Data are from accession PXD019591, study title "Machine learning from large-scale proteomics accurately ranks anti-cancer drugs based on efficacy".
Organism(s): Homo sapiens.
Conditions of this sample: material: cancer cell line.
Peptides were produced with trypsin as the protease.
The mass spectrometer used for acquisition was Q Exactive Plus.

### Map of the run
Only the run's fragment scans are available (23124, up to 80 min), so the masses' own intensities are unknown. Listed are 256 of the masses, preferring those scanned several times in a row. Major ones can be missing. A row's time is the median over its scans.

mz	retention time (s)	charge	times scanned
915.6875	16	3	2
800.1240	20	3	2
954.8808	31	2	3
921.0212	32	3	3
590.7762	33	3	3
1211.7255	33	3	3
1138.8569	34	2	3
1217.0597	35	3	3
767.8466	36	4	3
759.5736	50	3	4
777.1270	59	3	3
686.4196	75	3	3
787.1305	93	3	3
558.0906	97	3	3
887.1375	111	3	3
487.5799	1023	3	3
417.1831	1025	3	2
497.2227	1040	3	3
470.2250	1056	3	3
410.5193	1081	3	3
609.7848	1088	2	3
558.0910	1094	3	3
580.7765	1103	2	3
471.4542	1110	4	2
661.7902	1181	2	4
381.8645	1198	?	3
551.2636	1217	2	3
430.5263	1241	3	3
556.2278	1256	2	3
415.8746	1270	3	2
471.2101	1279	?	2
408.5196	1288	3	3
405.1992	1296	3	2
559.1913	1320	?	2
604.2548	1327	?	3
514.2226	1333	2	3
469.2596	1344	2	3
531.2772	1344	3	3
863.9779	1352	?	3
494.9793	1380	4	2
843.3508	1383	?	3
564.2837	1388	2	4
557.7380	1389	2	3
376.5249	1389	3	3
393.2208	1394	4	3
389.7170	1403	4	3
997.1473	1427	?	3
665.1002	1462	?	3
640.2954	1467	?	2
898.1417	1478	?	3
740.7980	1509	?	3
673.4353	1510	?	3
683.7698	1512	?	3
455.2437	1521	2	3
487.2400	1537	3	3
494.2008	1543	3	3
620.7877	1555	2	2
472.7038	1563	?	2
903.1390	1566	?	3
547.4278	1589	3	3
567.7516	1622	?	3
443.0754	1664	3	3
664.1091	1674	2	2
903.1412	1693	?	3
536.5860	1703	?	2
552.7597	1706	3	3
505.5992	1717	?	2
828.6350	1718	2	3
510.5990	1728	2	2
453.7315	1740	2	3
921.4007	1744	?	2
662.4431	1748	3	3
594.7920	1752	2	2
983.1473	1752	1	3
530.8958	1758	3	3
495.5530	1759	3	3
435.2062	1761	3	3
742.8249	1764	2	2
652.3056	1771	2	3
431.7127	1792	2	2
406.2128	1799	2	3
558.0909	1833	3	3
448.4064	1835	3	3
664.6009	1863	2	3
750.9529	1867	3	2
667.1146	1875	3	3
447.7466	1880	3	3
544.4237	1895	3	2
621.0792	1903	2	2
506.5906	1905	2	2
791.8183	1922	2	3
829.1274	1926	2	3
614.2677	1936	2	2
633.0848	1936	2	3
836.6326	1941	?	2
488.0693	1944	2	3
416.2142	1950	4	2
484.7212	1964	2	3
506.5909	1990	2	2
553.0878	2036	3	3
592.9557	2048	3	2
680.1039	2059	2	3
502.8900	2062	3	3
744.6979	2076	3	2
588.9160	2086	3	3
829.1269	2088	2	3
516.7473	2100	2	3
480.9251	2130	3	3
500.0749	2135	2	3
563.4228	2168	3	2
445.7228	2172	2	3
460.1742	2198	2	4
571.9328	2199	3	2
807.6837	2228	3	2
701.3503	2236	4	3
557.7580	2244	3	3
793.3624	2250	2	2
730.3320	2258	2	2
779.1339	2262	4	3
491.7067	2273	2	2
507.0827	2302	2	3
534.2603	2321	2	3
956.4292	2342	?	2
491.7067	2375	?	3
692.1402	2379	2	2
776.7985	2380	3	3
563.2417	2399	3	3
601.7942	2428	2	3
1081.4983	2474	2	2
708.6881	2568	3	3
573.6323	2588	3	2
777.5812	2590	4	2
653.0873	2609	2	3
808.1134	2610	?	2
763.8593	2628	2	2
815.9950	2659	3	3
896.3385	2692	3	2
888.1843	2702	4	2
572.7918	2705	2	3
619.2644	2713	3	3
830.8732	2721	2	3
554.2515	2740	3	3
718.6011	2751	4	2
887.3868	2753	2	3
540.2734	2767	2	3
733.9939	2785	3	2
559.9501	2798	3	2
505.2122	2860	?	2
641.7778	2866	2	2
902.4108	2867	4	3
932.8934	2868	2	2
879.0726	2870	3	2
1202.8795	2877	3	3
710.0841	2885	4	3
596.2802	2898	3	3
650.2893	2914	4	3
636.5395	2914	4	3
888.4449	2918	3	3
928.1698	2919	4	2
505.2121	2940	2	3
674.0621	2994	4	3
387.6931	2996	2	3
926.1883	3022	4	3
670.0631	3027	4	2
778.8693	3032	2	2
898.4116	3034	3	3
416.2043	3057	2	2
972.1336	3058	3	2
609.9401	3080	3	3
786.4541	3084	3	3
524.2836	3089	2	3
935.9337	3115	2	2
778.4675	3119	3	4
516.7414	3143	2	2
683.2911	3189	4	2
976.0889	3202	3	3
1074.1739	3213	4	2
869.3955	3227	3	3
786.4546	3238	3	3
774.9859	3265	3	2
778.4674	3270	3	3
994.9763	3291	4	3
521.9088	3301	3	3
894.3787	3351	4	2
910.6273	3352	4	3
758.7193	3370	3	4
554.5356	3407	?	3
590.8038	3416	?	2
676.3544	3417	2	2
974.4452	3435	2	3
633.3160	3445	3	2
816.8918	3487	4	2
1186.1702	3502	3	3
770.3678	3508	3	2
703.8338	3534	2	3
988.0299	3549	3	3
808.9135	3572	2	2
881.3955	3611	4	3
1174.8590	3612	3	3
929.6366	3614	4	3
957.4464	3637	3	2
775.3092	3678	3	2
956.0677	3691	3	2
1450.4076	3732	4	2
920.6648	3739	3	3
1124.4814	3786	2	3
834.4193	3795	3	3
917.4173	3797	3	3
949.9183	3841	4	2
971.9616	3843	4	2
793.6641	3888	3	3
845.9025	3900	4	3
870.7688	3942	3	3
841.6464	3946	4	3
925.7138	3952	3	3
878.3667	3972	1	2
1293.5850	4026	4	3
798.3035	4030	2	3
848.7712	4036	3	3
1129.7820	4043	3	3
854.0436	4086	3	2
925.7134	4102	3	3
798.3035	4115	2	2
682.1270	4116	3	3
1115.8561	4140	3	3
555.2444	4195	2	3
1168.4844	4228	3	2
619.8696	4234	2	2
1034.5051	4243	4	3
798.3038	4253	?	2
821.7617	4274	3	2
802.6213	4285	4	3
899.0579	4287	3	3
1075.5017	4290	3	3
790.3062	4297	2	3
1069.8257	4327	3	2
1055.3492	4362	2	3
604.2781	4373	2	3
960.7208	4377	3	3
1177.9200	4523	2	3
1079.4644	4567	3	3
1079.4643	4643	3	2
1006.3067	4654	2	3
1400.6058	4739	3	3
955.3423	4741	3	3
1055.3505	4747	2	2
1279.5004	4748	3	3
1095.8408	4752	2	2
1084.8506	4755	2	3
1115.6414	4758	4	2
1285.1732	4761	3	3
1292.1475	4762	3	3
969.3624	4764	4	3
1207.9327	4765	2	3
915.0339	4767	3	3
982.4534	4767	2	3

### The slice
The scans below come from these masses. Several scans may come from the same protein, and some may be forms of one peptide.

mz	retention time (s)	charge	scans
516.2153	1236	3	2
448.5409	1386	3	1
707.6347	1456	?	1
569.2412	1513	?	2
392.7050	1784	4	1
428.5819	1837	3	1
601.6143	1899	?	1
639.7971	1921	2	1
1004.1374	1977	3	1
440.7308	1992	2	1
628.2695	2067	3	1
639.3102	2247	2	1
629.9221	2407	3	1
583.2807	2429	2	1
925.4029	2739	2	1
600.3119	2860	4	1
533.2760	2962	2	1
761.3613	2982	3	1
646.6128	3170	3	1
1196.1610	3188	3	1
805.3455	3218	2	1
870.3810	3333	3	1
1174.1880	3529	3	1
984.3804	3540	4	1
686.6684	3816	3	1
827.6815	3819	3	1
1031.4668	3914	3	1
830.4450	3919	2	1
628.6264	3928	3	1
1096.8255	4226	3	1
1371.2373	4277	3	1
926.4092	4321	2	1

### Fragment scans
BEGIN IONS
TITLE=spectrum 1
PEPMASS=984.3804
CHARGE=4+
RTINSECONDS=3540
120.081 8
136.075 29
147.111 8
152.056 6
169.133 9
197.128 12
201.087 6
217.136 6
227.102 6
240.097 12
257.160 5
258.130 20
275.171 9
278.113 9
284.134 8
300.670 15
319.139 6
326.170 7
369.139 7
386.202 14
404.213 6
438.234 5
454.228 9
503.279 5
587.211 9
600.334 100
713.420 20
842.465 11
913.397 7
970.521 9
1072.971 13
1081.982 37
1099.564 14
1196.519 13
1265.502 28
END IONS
First choice: NGFPHPEPDC[+57.0215]NPS[+79.9663]EAAS[+79.9663]EESNS[+79.9663]EIEQEIPVEQK
Chance of being right: 20%
Other possibilities: NGFPHPEPDC[+57.0215]NPS[+79.9663]EAASEES[+79.9663]NS[+79.9663]EIEQEIPVEQK (20%); NGFPHPEPDC[+57.0215]NPSEAAS[+79.9663]EES[+79.9663]NS[+79.9663]EIEQEIPVEQK (20%); NGFPHPEPDC[+57.0215]NPS[+79.9663]EAAS[+79.9663]EES[+79.9663]NSEIEQEIPVEQK (20%); none of these (20%)
Same sequence; the site is what is uncertain.
From: Nucleolar RNA helicase 2 (DDX21, Q9NR30)
Peak assignments under the best match: 120.081 is imm(F), 147.111 is y1, 169.133 is internal-PV-CO, 197.128 is internal-PV, 201.087 is internal-EA, 227.102 is internal-PE, 257.160 is y2-H2O, 275.171 is y2, 300.670 is y5^2, 319.139 is b3, 326.170 is internal-PVE, 386.202 is y3-H2O, 404.213 is y3, 454.228 is internal-PVEQ, 503.279 is y4, 600.334 is y5, 713.420 is y6, 842.465 is y7, 970.521 is y8, 1099.564 is y9, 1265.502 is b11

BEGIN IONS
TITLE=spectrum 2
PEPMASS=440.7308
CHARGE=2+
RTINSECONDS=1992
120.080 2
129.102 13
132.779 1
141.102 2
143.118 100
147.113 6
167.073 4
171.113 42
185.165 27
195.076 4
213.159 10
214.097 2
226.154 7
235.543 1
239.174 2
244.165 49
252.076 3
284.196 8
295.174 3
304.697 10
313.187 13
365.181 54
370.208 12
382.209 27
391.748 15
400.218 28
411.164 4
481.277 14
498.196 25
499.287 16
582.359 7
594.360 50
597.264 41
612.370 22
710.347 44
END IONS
First choice: AVIVSS[+79.9663]PK
Chance of being right: 99%
From: Zinc finger protein 638 (ZNF638, Q14966)
Peak assignments: 129.102 is y1-H2O, 143.118 is a2, 147.113 is y1, 171.113 is b2, 185.165 is internal-VI-CO, 213.159 is internal-VI, 226.154 is y2-H2O, 244.165 is y2, 284.196 is b3, 313.187 is y3-H3PO4, 400.218 is y4-H3PO4, 411.164 is y3, 498.196 is y4, 499.287 is y5-H3PO4, 597.264 is y5, 612.370 is y6-H3PO4, 710.347 is y6

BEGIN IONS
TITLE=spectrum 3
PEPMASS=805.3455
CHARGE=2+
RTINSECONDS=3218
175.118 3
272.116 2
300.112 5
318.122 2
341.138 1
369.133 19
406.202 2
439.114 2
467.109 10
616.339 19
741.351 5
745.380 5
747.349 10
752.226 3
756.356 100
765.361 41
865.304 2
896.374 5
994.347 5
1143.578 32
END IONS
First choice: no reliable match

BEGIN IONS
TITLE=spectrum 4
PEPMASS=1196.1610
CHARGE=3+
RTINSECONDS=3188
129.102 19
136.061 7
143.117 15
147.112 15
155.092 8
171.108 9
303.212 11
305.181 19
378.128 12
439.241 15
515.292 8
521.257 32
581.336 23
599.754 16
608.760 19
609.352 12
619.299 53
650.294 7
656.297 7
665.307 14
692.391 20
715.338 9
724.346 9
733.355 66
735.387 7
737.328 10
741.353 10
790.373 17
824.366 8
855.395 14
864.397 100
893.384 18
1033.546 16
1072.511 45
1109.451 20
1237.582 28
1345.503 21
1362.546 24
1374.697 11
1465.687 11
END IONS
First choice: VAPGQRPAQGATGTDLDFDLS[+79.9663]SDSES[+79.9663]SSESEGTK
Chance of being right: 25%
Other possibilities: VAPGQRPAQGATGTDLDFDLSS[+79.9663]DSES[+79.9663]SSESEGTK (15%); VAPGQRPAQGATGT[+79.9663]DLDFDLSSDSES[+79.9663]SSESEGTK (10%); VAPGQRPAQGAT[+79.9663]GTDLDFDLSSDSES[+79.9663]SSESEGTK (10%); none of these (40%)
Same sequence; the site is what is uncertain.
From: RNA polymerase II subunit A C-terminal domain phosphatase (CTDP1, Q9Y5B0), if the peptide is right
Peak assignments under the best match: 129.102 is y1-H2O, 143.117 is a2, 147.112 is y1, 305.181 is y3, 378.128 is internal-DFD, 439.241 is internal-PGQR, 521.257 is y5, 609.352 is b6, 650.294 is y6, 737.328 is y7, 824.366 is y8, 893.384 is y9-H3PO4, 1033.546 is b11, 1109.451 is y11-H3PO4

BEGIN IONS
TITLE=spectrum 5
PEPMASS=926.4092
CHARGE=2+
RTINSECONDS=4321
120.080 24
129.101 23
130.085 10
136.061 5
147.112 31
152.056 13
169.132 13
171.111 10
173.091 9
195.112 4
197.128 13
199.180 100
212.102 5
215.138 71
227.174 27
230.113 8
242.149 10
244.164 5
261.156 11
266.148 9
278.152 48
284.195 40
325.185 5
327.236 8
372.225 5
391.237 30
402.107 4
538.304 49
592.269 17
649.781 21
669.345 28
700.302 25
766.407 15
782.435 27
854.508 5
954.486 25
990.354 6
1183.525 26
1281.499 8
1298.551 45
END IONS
First choice: IIGATDS[+79.9663]C[+57.0215]GDLMFLMK
Chance of being right: 99%
From: Chromobox protein homolog 5 (CBX5, P45973)
Peak assignments: 120.080 is imm(F), 129.101 is y1-H2O, 130.085 is y1-NH3, 147.112 is y1, 171.111 is internal-IG, 173.091 is internal-AT, 199.180 is a2, 212.102 is internal-GAT-H2O, 227.174 is b2, 230.113 is internal-GAT, 242.149 is internal-IGA, 261.156 is internal-FL, 278.152 is y2, 284.195 is b3, 391.237 is y3, 538.304 is y4, 592.269 is y10-H3PO4^2, 649.781 is y11-H3PO4^2, 669.345 is y5, 700.302 is y12-H3PO4^2, 782.435 is y6, 954.486 is y8, 1183.525 is y10-H3PO4, 1281.499 is y10, 1298.551 is y11-H3PO4

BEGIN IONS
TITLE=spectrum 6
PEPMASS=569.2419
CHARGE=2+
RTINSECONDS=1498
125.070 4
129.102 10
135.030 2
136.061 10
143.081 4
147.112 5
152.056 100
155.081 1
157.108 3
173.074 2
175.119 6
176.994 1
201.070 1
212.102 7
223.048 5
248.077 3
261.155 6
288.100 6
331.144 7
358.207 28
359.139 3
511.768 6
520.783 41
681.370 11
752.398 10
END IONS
First choice: S[+79.9663]MSASVHPNK
Chance of being right: 85%
Other possibilities: SMS[+79.9663]ASVHPNK (15%)
Same sequence; the site is what is uncertain.
From: Serine/threonine-protein kinase MARK2 (MARK2, Q7KZI7)
Peak assignments under the best match: 129.102 is y1-H2O, 147.112 is y1, 201.070 is b2-H3PO4, 261.155 is y2, 288.100 is b3-H3PO4, 358.207 is y3, 359.139 is b4-H3PO4, 681.370 is y6, 752.398 is y7

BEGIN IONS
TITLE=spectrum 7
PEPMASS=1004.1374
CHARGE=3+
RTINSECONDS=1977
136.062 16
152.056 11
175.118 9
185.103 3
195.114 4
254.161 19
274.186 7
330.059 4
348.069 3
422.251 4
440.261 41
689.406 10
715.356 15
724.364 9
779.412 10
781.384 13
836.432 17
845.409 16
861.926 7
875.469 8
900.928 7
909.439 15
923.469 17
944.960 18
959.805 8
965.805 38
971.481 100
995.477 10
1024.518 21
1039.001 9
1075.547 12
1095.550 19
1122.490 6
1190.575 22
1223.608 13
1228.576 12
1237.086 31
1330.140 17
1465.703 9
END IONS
First choice: PRPAPAVGEAEDKENQQATSGPNQPS[+79.9663]VR
Chance of being right: 99%
From: Y-box-binding protein 3 (YBX3, P16989)
Peak assignments: 175.118 is y1, 254.161 is b2, 274.186 is y2, 422.251 is b4, 440.261 is y4-H3PO4, 689.406 is b7, 715.356 is b14-H2O^2, 724.364 is b14^2, 779.412 is y7-H3PO4, 781.384 is b15^2, 836.432 is y8-H3PO4, 845.409 is b16^2, 861.926 is y16-H3PO4^2, 875.469 is b9, 900.928 is b17-NH3^2, 909.439 is b17^2, 923.469 is y9-H3PO4, 944.960 is b18^2, 971.481 is p-H3PO4^3, 995.477 is b19^2, 1024.518 is y10-H3PO4, 1039.001 is b20^2, 1075.547 is b11, 1095.550 is y11-H3PO4, 1122.490 is y10, 1190.575 is b12, 1223.608 is y12-H3PO4, 1228.576 is b24-NH3^2, 1237.086 is b24^2, 1330.140 is y26-H3PO4^2, 1465.703 is y14-H3PO4

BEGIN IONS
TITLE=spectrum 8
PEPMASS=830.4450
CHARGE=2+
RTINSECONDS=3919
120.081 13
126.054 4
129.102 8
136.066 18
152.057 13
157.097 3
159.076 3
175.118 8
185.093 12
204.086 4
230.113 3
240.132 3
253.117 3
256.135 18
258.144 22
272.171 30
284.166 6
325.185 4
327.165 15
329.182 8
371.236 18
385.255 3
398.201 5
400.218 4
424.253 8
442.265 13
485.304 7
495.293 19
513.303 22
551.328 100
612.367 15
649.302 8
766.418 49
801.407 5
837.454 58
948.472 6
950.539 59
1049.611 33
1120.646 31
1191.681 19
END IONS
First choice: TGVLAAVLASQPS[+79.9663]IPR
Chance of being right: 99%
From: RalBP1-associated Eps domain-containing protein 1 (REPS1, Q96D71)
Peak assignments: 129.102 is internal-GV-CO, 157.097 is internal-GV, 159.076 is b2, 175.118 is y1, 240.132 is b3-H2O, 258.144 is b3, 272.171 is y2, 385.255 is y3, 400.218 is internal-LASQ, 424.253 is b5-H2O, 442.265 is b5, 485.304 is a6, 495.293 is b6-H2O, 513.303 is b6, 551.328 is y5-H3PO4, 612.367 is b7, 649.302 is y5, 766.418 is y7-H3PO4, 837.454 is y8-H3PO4, 950.539 is y9-H3PO4, 1049.611 is y10-H3PO4, 1120.646 is y11-H3PO4, 1191.681 is y12-H3PO4

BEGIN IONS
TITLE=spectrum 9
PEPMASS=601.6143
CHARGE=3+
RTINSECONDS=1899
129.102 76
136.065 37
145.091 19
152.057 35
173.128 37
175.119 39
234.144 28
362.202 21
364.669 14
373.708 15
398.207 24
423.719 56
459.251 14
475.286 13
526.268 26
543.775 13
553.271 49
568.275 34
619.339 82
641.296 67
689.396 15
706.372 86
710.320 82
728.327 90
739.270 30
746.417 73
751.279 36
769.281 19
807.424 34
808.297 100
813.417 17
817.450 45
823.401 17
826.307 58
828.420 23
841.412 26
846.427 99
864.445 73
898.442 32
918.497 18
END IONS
First choice: RAQS[+79.9663]TDSLGTSGSLQSK
Chance of being right: 75%
Other possibilities: RAQST[+79.9663]DSLGTSGSLQSK (25%)
Same sequence; the site is what is uncertain.
From: Rab GTPase-binding effector protein 1 (RABEP1, Q15276)
Peak assignments under the best match: 129.102 is y1-H2O, 234.144 is y2, 362.202 is y3, 364.669 is b7-H3PO4^2, 423.719 is y9-H2O^2, 475.286 is y4, 526.268 is b5-H3PO4, 619.339 is y6, 641.296 is b6-H3PO4, 706.372 is y7, 728.327 is b7-H3PO4, 739.270 is b6, 807.424 is y8, 808.297 is b7-H2O, 826.307 is b7, 841.412 is b8-H3PO4, 846.427 is y9-H2O, 864.445 is y9, 898.442 is b9-H3PO4

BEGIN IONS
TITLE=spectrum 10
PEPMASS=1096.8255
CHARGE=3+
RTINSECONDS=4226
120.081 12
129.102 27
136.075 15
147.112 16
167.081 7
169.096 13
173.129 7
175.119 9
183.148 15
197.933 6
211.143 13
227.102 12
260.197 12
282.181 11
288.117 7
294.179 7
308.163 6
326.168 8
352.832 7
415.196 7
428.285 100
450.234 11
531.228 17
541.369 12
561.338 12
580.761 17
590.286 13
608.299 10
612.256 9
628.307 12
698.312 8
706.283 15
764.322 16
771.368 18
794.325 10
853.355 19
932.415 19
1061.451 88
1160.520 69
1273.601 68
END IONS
First choice: EESFRDPAEVLGTGAEVDYLEQFGTS[+79.9663]SFK
Chance of being right: 50%
Other possibilities: EESFRDPAEVLGTGAEVDYLEQFGTSS[+79.9663]FK (35%); EESFRDPAEVLGTGAEVDYLEQFGT[+79.9663]SSFK (5%)
Same sequence; the site is what is uncertain.
From: Transforming acidic coiled-coil-containing protein 3 (TACC3, Q9Y6A5)
Peak assignments under the best match: 120.081 is imm(F), 129.102 is y1-H2O, 136.075 is imm(Y), 147.112 is y1, 169.096 is internal-PA, 294.179 is y2, 450.234 is y4-H3PO4, 531.228 is b9^2, 580.761 is b10^2, 608.299 is y6-H3PO4, 628.307 is b11-H2O^2, 706.283 is y6, 764.322 is b6, 771.368 is b15-H2O^2, 853.355 is y7, 932.415 is b8, 1061.451 is b9, 1160.520 is b10, 1273.601 is b11

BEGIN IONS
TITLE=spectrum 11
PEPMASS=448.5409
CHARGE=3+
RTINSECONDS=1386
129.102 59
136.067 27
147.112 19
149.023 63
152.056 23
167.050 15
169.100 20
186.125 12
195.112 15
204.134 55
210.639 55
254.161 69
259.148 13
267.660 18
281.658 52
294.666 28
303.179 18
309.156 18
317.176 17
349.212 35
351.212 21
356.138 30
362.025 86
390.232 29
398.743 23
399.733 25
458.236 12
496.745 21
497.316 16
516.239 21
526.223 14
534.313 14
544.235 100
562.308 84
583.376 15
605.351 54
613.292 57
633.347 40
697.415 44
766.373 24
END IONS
First choice: PRPPNAPS[+79.9663]QDGK
Chance of being right: 99%
From: Y-box-binding protein 3 (YBX3, P16989)
Peak assignments: 129.102 is y1-H2O, 147.112 is y1, 186.125 is y2-H2O, 204.134 is y2, 254.161 is b2, 281.658 is b5^2, 309.156 is internal-PPN, 317.176 is b6^2, 351.212 is b3, 356.138 is y6^2, 496.745 is y10-H3PO4^2, 516.239 is y5-H3PO4, 534.313 is a5, 562.308 is b5, 605.351 is a6, 613.292 is y6-H3PO4, 633.347 is b6

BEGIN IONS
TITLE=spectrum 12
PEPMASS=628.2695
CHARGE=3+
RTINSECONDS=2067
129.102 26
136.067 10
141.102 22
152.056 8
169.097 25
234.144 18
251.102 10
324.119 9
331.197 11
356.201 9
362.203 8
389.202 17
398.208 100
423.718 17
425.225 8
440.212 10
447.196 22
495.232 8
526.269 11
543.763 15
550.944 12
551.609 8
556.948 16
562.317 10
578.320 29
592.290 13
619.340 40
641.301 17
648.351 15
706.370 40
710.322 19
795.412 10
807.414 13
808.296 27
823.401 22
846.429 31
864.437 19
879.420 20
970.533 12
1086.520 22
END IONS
First choice: RAQS[+79.9663]TDS[+79.9663]LGTSGSLQSK
Chance of being right: 75%
Other possibilities: RAQST[+79.9663]DS[+79.9663]LGTSGSLQSK (20%)
Same sequence; the site is what is uncertain.
From: Rab GTPase-binding effector protein 1 (RABEP1, Q15276)
Peak assignments under the best match: 129.102 is y1-H2O, 234.144 is y2, 356.201 is b3, 362.203 is y3, 423.718 is y9-H2O^2, 425.225 is b4-H3PO4, 526.269 is b5-H3PO4, 562.317 is y5, 619.340 is y6, 641.301 is b6-H3PO4, 706.370 is y7, 807.414 is y8, 808.296 is b7-H3PO4, 846.429 is y9-H2O, 864.437 is y9

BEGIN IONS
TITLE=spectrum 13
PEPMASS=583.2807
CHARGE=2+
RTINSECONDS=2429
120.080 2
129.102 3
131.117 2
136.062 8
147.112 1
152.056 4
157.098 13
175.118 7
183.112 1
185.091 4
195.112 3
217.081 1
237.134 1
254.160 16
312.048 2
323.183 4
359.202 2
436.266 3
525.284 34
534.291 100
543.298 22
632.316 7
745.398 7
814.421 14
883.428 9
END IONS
First choice: RPS[+79.9663]LPC[+57.0215]ISR
Chance of being right: 98%
From: cGMP-inhibited 3',5'-cyclic phosphodiesterase 3B (PDE3B, Q13370)
Peak assignments: 175.118 is y1, 237.134 is b2-NH3, 254.160 is b2, 323.183 is b3-H3PO4, 436.266 is b4-H3PO4, 534.291 is p-H3PO4^2, 632.316 is y5, 745.398 is y6, 814.421 is y7-H3PO4

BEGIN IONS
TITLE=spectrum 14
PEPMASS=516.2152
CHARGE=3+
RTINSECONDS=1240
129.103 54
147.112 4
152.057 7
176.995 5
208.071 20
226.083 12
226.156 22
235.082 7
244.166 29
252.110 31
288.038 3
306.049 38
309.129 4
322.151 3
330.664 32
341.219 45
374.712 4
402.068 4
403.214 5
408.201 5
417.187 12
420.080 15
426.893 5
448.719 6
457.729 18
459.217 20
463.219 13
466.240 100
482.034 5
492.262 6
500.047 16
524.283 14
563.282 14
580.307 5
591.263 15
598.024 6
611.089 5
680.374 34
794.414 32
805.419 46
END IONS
First choice: unknown

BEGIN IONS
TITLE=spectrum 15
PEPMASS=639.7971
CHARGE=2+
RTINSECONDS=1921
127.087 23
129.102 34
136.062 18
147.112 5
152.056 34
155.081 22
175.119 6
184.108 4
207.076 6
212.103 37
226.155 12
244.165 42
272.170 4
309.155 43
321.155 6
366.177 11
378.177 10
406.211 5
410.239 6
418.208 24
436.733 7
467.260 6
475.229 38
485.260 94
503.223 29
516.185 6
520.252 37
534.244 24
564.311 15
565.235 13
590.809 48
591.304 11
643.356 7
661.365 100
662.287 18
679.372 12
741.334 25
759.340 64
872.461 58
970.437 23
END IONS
First choice: PGGPPNPPGPS[+79.9663]PK
Chance of being right: 99%
From: Protein Wiz (WIZ, O95785)
Peak assignments: 127.087 is a2, 129.102 is y1-H2O, 147.112 is y1, 155.081 is b2, 184.108 is a3, 212.103 is b3, 226.155 is y2-H2O, 244.165 is y2, 309.155 is b4, 366.177 is internal-GPPN, 406.211 is b5, 410.239 is y4-H3PO4, 436.733 is y9-H3PO4^2, 467.260 is y5-H3PO4, 485.260 is y10-H3PO4^2, 503.223 is b6-NH3, 516.185 is internal-PPGPS[+79.9663], 520.252 is b6, 534.244 is y10^2, 564.311 is y6-H3PO4, 565.235 is y5, 590.809 is p-H3PO4^2, 661.365 is y7-H3PO4, 662.287 is y6, 741.334 is y7-H2O, 759.340 is y7, 872.461 is y9-H3PO4, 970.437 is y9

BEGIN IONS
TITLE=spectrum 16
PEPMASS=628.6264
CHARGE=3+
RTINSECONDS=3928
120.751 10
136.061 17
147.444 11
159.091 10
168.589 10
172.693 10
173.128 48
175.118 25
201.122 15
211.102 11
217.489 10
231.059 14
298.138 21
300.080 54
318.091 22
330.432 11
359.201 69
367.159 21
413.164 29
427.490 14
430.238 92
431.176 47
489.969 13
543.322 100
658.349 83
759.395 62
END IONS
First choice: DDSIISS[+79.9663]LDVTDIAPSR
Chance of being right: 70%
Other possibilities: DDSIIS[+79.9663]SLDVTDIAPSR (30%)
Same sequence; the site is what is uncertain.
From: DNA repair protein XRCC4 (XRCC4, Q13426)
Peak assignments under the best match: 173.128 is internal-SI-CO, 175.118 is y1, 201.122 is internal-SI, 231.059 is b2, 300.080 is b3-H2O, 318.091 is b3, 359.201 is y3, 413.164 is b4-H2O, 430.238 is y4, 431.176 is b4, 543.322 is y5, 658.349 is y6, 759.395 is y7

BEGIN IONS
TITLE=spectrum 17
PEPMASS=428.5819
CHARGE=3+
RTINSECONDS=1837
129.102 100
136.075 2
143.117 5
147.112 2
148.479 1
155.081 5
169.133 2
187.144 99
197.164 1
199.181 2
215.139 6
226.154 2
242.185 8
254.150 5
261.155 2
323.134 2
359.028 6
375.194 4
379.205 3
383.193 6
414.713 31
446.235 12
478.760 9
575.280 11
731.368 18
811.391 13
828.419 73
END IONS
First choice: none found

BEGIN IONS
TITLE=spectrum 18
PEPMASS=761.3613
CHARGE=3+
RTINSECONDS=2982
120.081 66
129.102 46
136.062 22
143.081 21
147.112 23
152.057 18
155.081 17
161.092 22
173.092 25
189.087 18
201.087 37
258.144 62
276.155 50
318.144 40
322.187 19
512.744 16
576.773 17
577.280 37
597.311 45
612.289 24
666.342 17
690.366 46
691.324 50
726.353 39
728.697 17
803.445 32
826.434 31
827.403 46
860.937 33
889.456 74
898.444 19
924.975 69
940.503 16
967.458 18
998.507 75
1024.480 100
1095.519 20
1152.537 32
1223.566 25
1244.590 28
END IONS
First choice: STFAGS[+79.9663]PERESIHILSVDEK
Chance of being right: 98%
From: CWF19-like protein 2 (CWF19L2, Q2TBE0)
Peak assignments: 120.081 is imm(F), 129.102 is y1-H2O, 147.112 is y1, 161.092 is a2, 189.087 is b2, 258.144 is y2-H2O, 276.155 is y2, 318.144 is b3-H2O, 577.280 is y5, 690.366 is y6, 691.324 is b13-H3PO4^2, 728.697 is p-H3PO4^3, 803.445 is y7, 826.434 is y14^2, 860.937 is y15-H3PO4^2, 889.456 is y16-H3PO4^2, 924.975 is y17-H3PO4^2, 940.503 is y8, 998.507 is y18-H3PO4^2, 1244.590 is b12-H3PO4

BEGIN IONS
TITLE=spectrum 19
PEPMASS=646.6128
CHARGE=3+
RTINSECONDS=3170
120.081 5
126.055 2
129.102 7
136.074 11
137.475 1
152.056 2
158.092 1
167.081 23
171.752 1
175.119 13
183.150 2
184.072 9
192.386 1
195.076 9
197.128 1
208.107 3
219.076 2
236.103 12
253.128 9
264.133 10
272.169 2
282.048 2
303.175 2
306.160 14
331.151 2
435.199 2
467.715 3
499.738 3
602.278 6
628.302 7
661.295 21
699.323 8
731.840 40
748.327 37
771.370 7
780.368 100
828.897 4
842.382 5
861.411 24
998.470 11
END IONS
First choice: NS[+79.9663]PPPYGFHLSPEEMR
Chance of being right: 99%
From: Rhomboid-related protein 4 (RHBDD1, Q8TEB9)
Peak assignments: 120.081 is imm(F), 136.074 is imm(Y), 158.092 is y1-NH3, 175.119 is y1, 184.072 is b2-H3PO4, 282.048 is b2, 306.160 is y2, 331.151 is y5^2, 435.199 is y3, 499.738 is y8^2, 661.295 is y5, 699.323 is internal-PPYGFH, 731.840 is y12^2, 748.327 is y6, 780.368 is y13^2, 828.897 is y14^2, 842.382 is b8-H3PO4, 861.411 is y7, 998.470 is y8

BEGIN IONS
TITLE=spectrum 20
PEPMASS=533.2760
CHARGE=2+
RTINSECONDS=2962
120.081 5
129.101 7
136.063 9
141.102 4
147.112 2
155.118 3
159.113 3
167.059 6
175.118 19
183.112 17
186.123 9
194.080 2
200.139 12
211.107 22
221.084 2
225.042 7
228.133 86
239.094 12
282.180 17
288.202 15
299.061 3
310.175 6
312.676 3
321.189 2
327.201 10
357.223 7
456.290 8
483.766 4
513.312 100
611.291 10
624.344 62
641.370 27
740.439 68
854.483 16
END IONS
First choice: LNVQGVS[+79.9663]LR
Chance of being right: 99%
From: Transient receptor potential cation channel subfamily M member 2 (TRPM2, O94759)
Peak assignments: 175.118 is y1, 200.139 is a2, 211.107 is b2-NH3, 228.133 is b2, 288.202 is y2, 310.175 is b3-NH3, 321.189 is y6-H3PO4^2, 327.201 is b3, 357.223 is y3-H3PO4, 456.290 is y4-H3PO4, 513.312 is y5-H3PO4, 611.291 is y5, 641.370 is y6-H3PO4, 740.439 is y7-H3PO4, 854.483 is y8-H3PO4

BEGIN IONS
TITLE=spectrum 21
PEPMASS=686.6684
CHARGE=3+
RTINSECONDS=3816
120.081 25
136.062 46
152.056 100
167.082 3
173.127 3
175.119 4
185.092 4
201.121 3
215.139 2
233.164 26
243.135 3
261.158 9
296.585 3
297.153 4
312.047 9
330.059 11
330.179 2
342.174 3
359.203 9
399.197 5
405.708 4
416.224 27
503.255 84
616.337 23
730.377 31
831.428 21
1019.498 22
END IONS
First choice: LFS[+79.9663]LSNPSLSTTNLSGPSR
Chance of being right: 35%
Other possibilities: LFSLS[+79.9663]NPSLSTTNLSGPSR (35%); LFSLSNPS[+79.9663]LSTTNLSGPSR (25%)
Same sequence; the site is what is uncertain.
From: CREB-regulated transcription coactivator 3 (CRTC3, Q6UUV7)
Peak assignments under the best match: 120.081 is imm(F), 167.082 is internal-PS-H2O, 173.127 is internal-LS-CO, 175.119 is y1, 185.092 is internal-PS, 201.121 is internal-LS, 233.164 is a2, 261.158 is b2, 330.179 is b3-H3PO4, 342.174 is y3-NH3, 359.203 is y3, 399.197 is y4-NH3, 416.224 is y4, 503.255 is y5, 616.337 is y6, 730.377 is y7, 831.428 is y8, 1019.498 is y10

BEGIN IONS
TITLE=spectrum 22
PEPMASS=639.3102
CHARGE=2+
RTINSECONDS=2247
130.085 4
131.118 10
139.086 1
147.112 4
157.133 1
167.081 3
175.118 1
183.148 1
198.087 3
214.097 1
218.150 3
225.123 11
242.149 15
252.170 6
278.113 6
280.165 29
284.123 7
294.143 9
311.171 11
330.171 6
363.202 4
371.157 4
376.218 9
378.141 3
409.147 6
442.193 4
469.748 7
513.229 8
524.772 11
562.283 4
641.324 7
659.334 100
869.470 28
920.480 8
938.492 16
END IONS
First choice: LQS[+79.9663]PLPGESAAK
Chance of being right: 99%
From: DNA-binding protein RFX7 (RFX7, Q2KHR2)
Peak assignments: 130.085 is y1-NH3, 147.112 is y1, 218.150 is y2, 225.123 is b2-NH3, 242.149 is b2, 284.123 is internal-PGE, 311.171 is b3-H3PO4, 330.171 is y7^2, 371.157 is internal-PGES, 376.218 is y4, 378.141 is internal-S[+79.9663]PL, 409.147 is b3, 442.193 is internal-PGESA, 469.748 is y10-H3PO4^2, 513.229 is internal-PGESAA, 562.283 is y6, 641.324 is y7-H2O, 659.334 is y7, 869.470 is y9, 938.492 is y10-H3PO4

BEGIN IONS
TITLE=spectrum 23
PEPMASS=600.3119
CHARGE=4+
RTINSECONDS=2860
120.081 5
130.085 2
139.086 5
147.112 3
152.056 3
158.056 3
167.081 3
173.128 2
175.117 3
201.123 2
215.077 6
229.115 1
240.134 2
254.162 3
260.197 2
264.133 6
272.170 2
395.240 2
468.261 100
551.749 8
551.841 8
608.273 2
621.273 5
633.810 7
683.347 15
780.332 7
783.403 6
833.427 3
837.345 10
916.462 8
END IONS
First choice: SRS[+79.9663]PLLVTVVESDPRPQGQPR
Chance of being right: 70%
Other possibilities: S[+79.9663]RSPLLVTVVESDPRPQGQPR (20%)
Same sequence; the site is what is uncertain.
From: Protein TASOR 2 (TASOR2, Q5VWN6)
Peak assignments under the best match: 173.128 is internal-VT-CO, 175.117 is y1, 201.123 is internal-VT, 229.115 is internal-VE, 254.162 is y2-H2O, 272.170 is y2, 468.261 is y8^2, 621.273 is b5, 633.810 is y11^2, 683.347 is y12^2, 783.403 is y14^2, 833.427 is b7, 916.462 is b8-H2O

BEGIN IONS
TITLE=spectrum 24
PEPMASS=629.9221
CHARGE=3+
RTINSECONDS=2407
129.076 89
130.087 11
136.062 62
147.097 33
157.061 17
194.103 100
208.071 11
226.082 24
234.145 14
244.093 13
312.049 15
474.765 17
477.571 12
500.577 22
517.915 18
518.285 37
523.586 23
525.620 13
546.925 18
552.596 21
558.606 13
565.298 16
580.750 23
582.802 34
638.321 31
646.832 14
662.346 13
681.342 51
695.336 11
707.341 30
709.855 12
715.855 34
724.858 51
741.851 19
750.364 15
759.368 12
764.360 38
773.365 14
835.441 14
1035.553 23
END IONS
First choice: S[+79.9663]SSSS[+79.9663]QESLNRPFSSK
Chance of being right: 55%
Other possibilities: SS[+79.9663]SSS[+79.9663]QESLNRPFSSK (35%)
Same sequence; the site is what is uncertain.
From: CLIP-associating protein 2 (CLASP2, O75122)
Peak assignments under the best match: 130.087 is y1-NH3, 157.061 is b2-H3PO4, 234.145 is y2, 244.093 is b3-H3PO4, 474.765 is y8^2, 518.285 is y9^2, 565.298 is y5, 582.802 is y10^2, 638.321 is y11-NH3^2, 646.832 is y11^2, 681.342 is y12-H3PO4^2, 724.858 is y13-H3PO4^2, 835.441 is y7, 1035.553 is y9

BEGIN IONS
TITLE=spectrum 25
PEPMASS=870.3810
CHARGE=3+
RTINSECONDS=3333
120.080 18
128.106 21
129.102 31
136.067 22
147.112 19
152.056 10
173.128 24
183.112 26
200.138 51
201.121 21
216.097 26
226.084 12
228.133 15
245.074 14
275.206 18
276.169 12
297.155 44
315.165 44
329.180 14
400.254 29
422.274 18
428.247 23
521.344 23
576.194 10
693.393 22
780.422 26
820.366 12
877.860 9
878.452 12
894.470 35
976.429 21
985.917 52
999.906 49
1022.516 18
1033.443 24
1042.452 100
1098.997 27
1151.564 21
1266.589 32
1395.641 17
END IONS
First choice: VTNIIS[+79.9663]FDDEEDEQNSGDVFKK
Chance of being right: 99%
From: Sorting nexin-29 (SNX29, Q8TEQ0)
Peak assignments: 120.080 is imm(F), 129.102 is y1-H2O, 147.112 is y1, 173.128 is a2, 183.112 is b2-H2O, 200.138 is internal-NI-CO, 201.121 is b2, 216.097 is internal-TN, 228.133 is internal-NI, 245.074 is internal-DE, 275.206 is y2, 276.169 is internal-FK, 297.155 is b3-H2O, 315.165 is b3, 329.180 is internal-TNI, 400.254 is a4, 422.274 is y3, 428.247 is b4, 521.344 is y4, 693.393 is y6, 780.422 is y7, 820.366 is y14^2, 877.860 is y15^2, 894.470 is y8, 985.917 is y17-H3PO4^2, 1022.516 is y9, 1042.452 is y18-H3PO4^2, 1098.997 is y19-H3PO4^2, 1151.564 is y10, 1266.589 is y11, 1395.641 is y12

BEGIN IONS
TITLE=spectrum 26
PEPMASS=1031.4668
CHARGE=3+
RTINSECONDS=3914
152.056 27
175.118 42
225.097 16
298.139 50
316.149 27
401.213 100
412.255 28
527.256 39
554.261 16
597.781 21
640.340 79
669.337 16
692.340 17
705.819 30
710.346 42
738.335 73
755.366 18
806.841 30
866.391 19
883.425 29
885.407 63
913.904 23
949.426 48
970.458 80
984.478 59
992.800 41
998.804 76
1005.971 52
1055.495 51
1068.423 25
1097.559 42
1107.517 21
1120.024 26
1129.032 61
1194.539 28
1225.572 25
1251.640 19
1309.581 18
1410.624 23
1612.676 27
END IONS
First choice: DSLLDGHFVLATLSDTDSHSQDLGS[+79.9663]PER
Chance of being right: 99%
From: Cell cycle checkpoint control protein RAD9A (RAD9A, Q99638)
Peak assignments: 175.118 is y1, 225.097 is internal-SH, 298.139 is b3-H2O, 316.149 is b3, 401.213 is y3, 527.256 is y5-H3PO4, 554.261 is y10-H3PO4^2, 597.781 is y11-H3PO4^2, 640.340 is y6-H3PO4, 705.819 is y13-H3PO4^2, 710.346 is a7, 738.335 is b7, 755.366 is y7-H3PO4, 806.841 is y15-H3PO4^2, 883.425 is y8-H3PO4, 885.407 is b8, 913.904 is y17-H3PO4^2, 949.426 is y18-H3PO4^2, 970.458 is y9-H3PO4, 984.478 is b9, 998.804 is p-H3PO4^3, 1005.971 is y19-H3PO4^2, 1055.495 is y20-H3PO4^2, 1068.423 is y9, 1097.559 is b10, 1107.517 is y10-H3PO4, 1129.032 is y21-H3PO4^2, 1194.539 is y11-H3PO4, 1225.572 is b23-H2O^2, 1251.640 is b12-H2O, 1309.581 is y12-H3PO4, 1410.624 is y13-H3PO4, 1612.676 is y15-H3PO4

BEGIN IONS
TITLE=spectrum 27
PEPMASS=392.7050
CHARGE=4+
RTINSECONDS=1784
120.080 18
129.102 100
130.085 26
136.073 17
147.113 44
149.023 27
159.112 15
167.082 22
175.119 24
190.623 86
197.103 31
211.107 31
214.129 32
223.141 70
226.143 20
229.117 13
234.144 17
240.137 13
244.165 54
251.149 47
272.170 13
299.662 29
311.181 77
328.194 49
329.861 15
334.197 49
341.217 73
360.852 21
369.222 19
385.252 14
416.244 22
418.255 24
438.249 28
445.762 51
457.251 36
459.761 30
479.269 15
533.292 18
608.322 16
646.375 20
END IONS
First choice: GRPPAEKLS[+79.9663]PNPPK
Chance of being right: 99%
From: SWI/SNF-related matrix-associated actin-dependent regulator of chromatin subfamily A member 2 (SMARCA2, P51531)
Peak assignments: 129.102 is y1-H2O, 130.085 is y1-NH3, 147.113 is y1, 197.103 is b2-NH3, 214.129 is b2, 240.137 is b5^2, 244.165 is y2, 311.181 is b3, 341.217 is y3, 416.244 is b8-H2O^2, 459.761 is b9-H3PO4^2, 479.269 is b5

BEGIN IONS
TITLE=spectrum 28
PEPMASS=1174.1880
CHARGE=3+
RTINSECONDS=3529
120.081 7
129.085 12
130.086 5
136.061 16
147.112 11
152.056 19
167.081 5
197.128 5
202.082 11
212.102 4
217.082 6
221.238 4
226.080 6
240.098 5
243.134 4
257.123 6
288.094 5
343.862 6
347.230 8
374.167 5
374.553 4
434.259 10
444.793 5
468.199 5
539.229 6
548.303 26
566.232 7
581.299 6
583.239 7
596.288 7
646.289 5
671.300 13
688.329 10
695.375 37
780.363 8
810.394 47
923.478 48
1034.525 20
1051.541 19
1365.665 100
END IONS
First choice: SNSTGQINFS[+79.9663]PGDNQAQSEIGEQQLDFNSTVK
Chance of being right: 75%
Other possibilities: SNSTGQINFSPGDNQAQS[+79.9663]EIGEQQLDFNSTVK (15%)
Same sequence; the site is what is uncertain.
From: DNA-binding protein RFX7 (RFX7, Q2KHR2)
Peak assignments under the best match: 120.081 is imm(F), 130.086 is y1-NH3, 147.112 is y1, 202.082 is b2, 217.082 is internal-SE, 243.134 is internal-EI, 257.123 is internal-QQ, 347.230 is y3, 374.167 is internal-STGQ, 434.259 is y4, 548.303 is y5, 581.299 is y10-H2O^2, 671.300 is b7-NH3, 688.329 is b7, 695.375 is y6, 810.394 is y7, 923.478 is y8, 1034.525 is y9-NH3, 1051.541 is y9, 1365.665 is y12

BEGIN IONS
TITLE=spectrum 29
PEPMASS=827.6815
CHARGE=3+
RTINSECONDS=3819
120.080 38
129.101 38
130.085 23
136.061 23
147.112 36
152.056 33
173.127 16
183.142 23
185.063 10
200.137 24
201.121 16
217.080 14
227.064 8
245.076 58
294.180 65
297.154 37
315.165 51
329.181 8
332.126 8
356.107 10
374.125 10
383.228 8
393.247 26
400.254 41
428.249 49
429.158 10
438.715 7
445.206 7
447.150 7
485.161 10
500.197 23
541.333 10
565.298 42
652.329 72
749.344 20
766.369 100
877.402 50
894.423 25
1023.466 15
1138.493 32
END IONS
Compared with scan 25, this peptide measures about 128.10 Da lighter. The peaks in common include that scan's b2, b3, b4 and y1. Moved by the same mass: that scan's y3 to 294.180 (y2 here), y4 to 393.247 (y3 here), y6 to 565.298 (y5 here), y7 to 652.329 (y6 here), y8 to 766.369 (y7 here).
First choice: VTNIIS[+79.9663]FDDEEDEQNSGDVFK
Chance of being right: 99%
From: Sorting nexin-29 (SNX29, Q8TEQ0)
Peak assignments: 120.080 is imm(F), 129.101 is y1-H2O, 130.085 is y1-NH3, 147.112 is y1, 173.127 is a2, 201.121 is b2, 217.080 is internal-DE-CO, 227.064 is internal-DE-H2O, 245.076 is internal-DE, 294.180 is y2, 297.154 is b3-H2O, 315.165 is b3, 329.181 is internal-TNI, 393.247 is y3, 400.254 is a4, 428.249 is b4, 438.715 is y8-H2O^2, 541.333 is b5, 565.298 is y5, 652.329 is y6, 749.344 is y7-NH3, 766.369 is y7, 877.402 is y8-NH3, 894.423 is y8, 1023.466 is y9, 1138.493 is y10

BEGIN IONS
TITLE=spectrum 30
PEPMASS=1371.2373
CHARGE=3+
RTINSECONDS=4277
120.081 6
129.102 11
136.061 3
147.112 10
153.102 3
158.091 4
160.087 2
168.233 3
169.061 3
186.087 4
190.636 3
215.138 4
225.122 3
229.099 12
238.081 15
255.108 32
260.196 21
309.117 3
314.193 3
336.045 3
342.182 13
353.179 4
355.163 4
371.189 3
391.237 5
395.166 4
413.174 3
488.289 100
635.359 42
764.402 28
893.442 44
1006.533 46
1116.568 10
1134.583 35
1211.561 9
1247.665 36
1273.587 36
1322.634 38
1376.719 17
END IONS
First choice: NAS[+79.9663]ASFQELEDKKELS[+79.9663]EES[+79.9663]EDEELQLEEFPMLK
Chance of being right: 20%
Other possibilities: NASAS[+79.9663]FQELEDKKELS[+79.9663]EES[+79.9663]EDEELQLEEFPMLK (10%); NAS[+79.9663]AS[+79.9663]FQELEDKKELS[+79.9663]EESEDEELQLEEFPMLK (10%); NAS[+79.9663]AS[+79.9663]FQELEDKKELSEES[+79.9663]EDEELQLEEFPMLK (10%); none of these (50%)
Same sequence; the site is what is uncertain.
From: DnaJ homolog subfamily C member 2 (DNAJC2, Q99543), if the peptide is right
Peak assignments under the best match: 120.081 is imm(F), 129.102 is y1-H2O, 147.112 is y1, 158.091 is a2, 169.061 is b2-NH3, 186.087 is b2, 229.099 is internal-PM, 255.108 is b3-H3PO4, 260.196 is y2, 342.182 is internal-PML, 353.179 is internal-QEL-H2O, 371.189 is internal-QEL, 391.237 is y3, 413.174 is b5-H3PO4, 488.289 is y4, 635.359 is y5, 764.402 is y6, 893.442 is y7, 1006.533 is y8, 1116.568 is y9-H2O, 1134.583 is y9, 1247.665 is y10, 1376.719 is y11

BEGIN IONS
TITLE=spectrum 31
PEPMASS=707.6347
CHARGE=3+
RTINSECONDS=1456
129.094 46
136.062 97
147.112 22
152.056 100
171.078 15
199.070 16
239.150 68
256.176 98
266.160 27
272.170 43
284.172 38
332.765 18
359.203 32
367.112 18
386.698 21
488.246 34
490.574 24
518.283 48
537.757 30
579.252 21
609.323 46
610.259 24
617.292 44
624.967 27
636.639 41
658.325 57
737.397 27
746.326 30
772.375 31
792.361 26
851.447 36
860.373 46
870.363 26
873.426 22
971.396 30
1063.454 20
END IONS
First choice: VRPSS[+79.9663]DLNNSTGQS[+79.9663]PHHK
Chance of being right: 65%
Other possibilities: VRPS[+79.9663]SDLNNSTGQS[+79.9663]PHHK (30%)
Same sequence; the site is what is uncertain.
From: MAP/microtubule affinity-regulating kinase 3 (MARK3, P27448)
Peak assignments under the best match: 147.112 is y1, 239.150 is b2-NH3, 256.176 is b2, 266.160 is y2-H2O, 284.172 is y2, 386.698 is y7-H3PO4^2, 518.283 is y4, 537.757 is y10-H3PO4^2, 737.397 is b7-H3PO4, 870.363 is y7, 873.426 is y8-H3PO4, 1063.454 is b9

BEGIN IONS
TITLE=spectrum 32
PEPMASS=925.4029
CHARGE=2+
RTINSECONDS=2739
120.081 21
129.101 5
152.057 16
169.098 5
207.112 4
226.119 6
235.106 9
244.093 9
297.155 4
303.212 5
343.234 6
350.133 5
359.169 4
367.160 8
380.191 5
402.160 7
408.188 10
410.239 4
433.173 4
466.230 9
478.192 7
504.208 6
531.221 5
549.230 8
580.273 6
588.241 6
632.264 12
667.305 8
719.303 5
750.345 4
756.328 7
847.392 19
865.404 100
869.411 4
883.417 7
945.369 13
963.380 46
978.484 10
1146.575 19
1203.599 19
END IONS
First choice: FSDQAGPAIPTSNS[+79.9663]YSK
Chance of being right: 50%
Other possibilities: FSDQAGPAIPTSNSYS[+79.9663]K (50%)
Same sequence; the site is what is uncertain.
From: a variant or close relative of Serine/threonine-protein kinase MARK2 (MARK2, Q7KZI7)
Peak assignments under the best match: 120.081 is imm(F), 129.101 is y1-H2O, 169.098 is internal-PA, 207.112 is a2, 226.119 is internal-AGP, 235.106 is b2, 244.093 is internal-DQ, 297.155 is internal-AGPA, 350.133 is b3, 402.160 is internal-SDQA, 466.230 is y4-H3PO4, 478.192 is b4, 531.221 is b5-H2O, 549.230 is b5, 580.273 is y5-H3PO4, 588.241 is b6-H2O, 667.305 is y6-H3PO4, 756.328 is b8-H2O, 865.404 is y8-H3PO4, 869.411 is b9-H2O, 945.369 is y8-H2O, 963.380 is y8, 978.484 is y9-H3PO4, 1146.575 is y11-H3PO4, 1203.599 is y12-H3PO4

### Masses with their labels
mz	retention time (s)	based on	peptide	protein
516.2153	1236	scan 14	unknown	-
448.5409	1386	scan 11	PRPPNAPS[+79.9663]QDGK	YBX3
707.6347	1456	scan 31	VRPSS[+79.9663]DLNNSTGQS[+79.9663]PHHK (site uncertain)	MARK3
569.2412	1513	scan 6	S[+79.9663]MSASVHPNK (site uncertain)	MARK2
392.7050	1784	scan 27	GRPPAEKLS[+79.9663]PNPPK	SMARCA2
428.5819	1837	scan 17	unknown	-
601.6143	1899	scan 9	RAQS[+79.9663]TDSLGTSGSLQSK (site uncertain)	RABEP1
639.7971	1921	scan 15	PGGPPNPPGPS[+79.9663]PK	WIZ
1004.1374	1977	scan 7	PRPAPAVGEAEDKENQQATSGPNQPS[+79.9663]VR	YBX3
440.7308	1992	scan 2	AVIVSS[+79.9663]PK	ZNF638
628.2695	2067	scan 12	RAQS[+79.9663]TDS[+79.9663]LGTSGSLQSK (site uncertain)	RABEP1
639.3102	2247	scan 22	LQS[+79.9663]PLPGESAAK	RFX7
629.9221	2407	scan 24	S[+79.9663]SSSS[+79.9663]QESLNRPFSSK (site uncertain)	CLASP2
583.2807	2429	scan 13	RPS[+79.9663]LPC[+57.0215]ISR	PDE3B
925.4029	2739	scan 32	FSDQAGPAIPTSNS[+79.9663]YSK (site uncertain)	a variant or close relative of MARK2
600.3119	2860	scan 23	SRS[+79.9663]PLLVTVVESDPRPQGQPR (site uncertain)	TASOR2
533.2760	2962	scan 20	LNVQGVS[+79.9663]LR	TRPM2
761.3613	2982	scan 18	STFAGS[+79.9663]PERESIHILSVDEK	CWF19L2
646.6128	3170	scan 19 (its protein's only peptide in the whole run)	NS[+79.9663]PPPYGFHLSPEEMR	RHBDD1 (rests on one peptide)
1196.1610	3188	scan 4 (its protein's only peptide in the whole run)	VAPGQRPAQGATGTDLDFDLS[+79.9663]SDSES[+79.9663]SSESEGTK (only a guess)	CTDP1, if the peptide is right (rests on one peptide)
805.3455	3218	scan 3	unknown	-
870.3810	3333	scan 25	VTNIIS[+79.9663]FDDEEDEQNSGDVFKK	SNX29
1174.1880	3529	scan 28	SNSTGQINFS[+79.9663]PGDNQAQSEIGEQQLDFNSTVK (site uncertain)	RFX7
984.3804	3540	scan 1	NGFPHPEPDC[+57.0215]NPS[+79.9663]EAAS[+79.9663]EESNS[+79.9663]EIEQEIPVEQK (site uncertain)	DDX21
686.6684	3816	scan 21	LFS[+79.9663]LSNPSLSTTNLSGPSR (site uncertain)	CRTC3
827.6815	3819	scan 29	VTNIIS[+79.9663]FDDEEDEQNSGDVFK	SNX29
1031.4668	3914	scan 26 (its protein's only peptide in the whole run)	DSLLDGHFVLATLSDTDSHSQDLGS[+79.9663]PER	RAD9A (rests on one peptide)
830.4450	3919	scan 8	TGVLAAVLASQPS[+79.9663]IPR	REPS1
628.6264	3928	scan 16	DDSIISS[+79.9663]LDVTDIAPSR (site uncertain)	XRCC4
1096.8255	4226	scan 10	EESFRDPAEVLGTGAEVDYLEQFGTS[+79.9663]SFK (site uncertain)	TACC3
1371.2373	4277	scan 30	NAS[+79.9663]ASFQELEDKKELS[+79.9663]EES[+79.9663]EDEELQLEEFPMLK (only a guess)	DNAJC2, if the peptide is right
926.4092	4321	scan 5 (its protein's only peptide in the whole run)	IIGATDS[+79.9663]C[+57.0215]GDLMFLMK	CBX5 (rests on one peptide)

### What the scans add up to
- Scans 6 and 32: 2 peptides of Serine/threonine-protein kinase MARK2 (MARK2, Q7KZI7) or of its close relatives.
- Scans 7 and 11: 2 peptides of Y-box-binding protein 3 (YBX3, P16989). These scans cover residues 299-326 and 339-350 of its 372 residues.
- Scans 22 and 28: 2 peptides of DNA-binding protein RFX7 (RFX7, Q2KHR2). These scans cover residues 320-331 and 1320-1351 of its 1460 residues.
- Scans 25 and 29: 2 peptides of Sorting nexin-29 (SNX29, Q8TEQ0). These scans cover residues 263-284 of its 813 residues.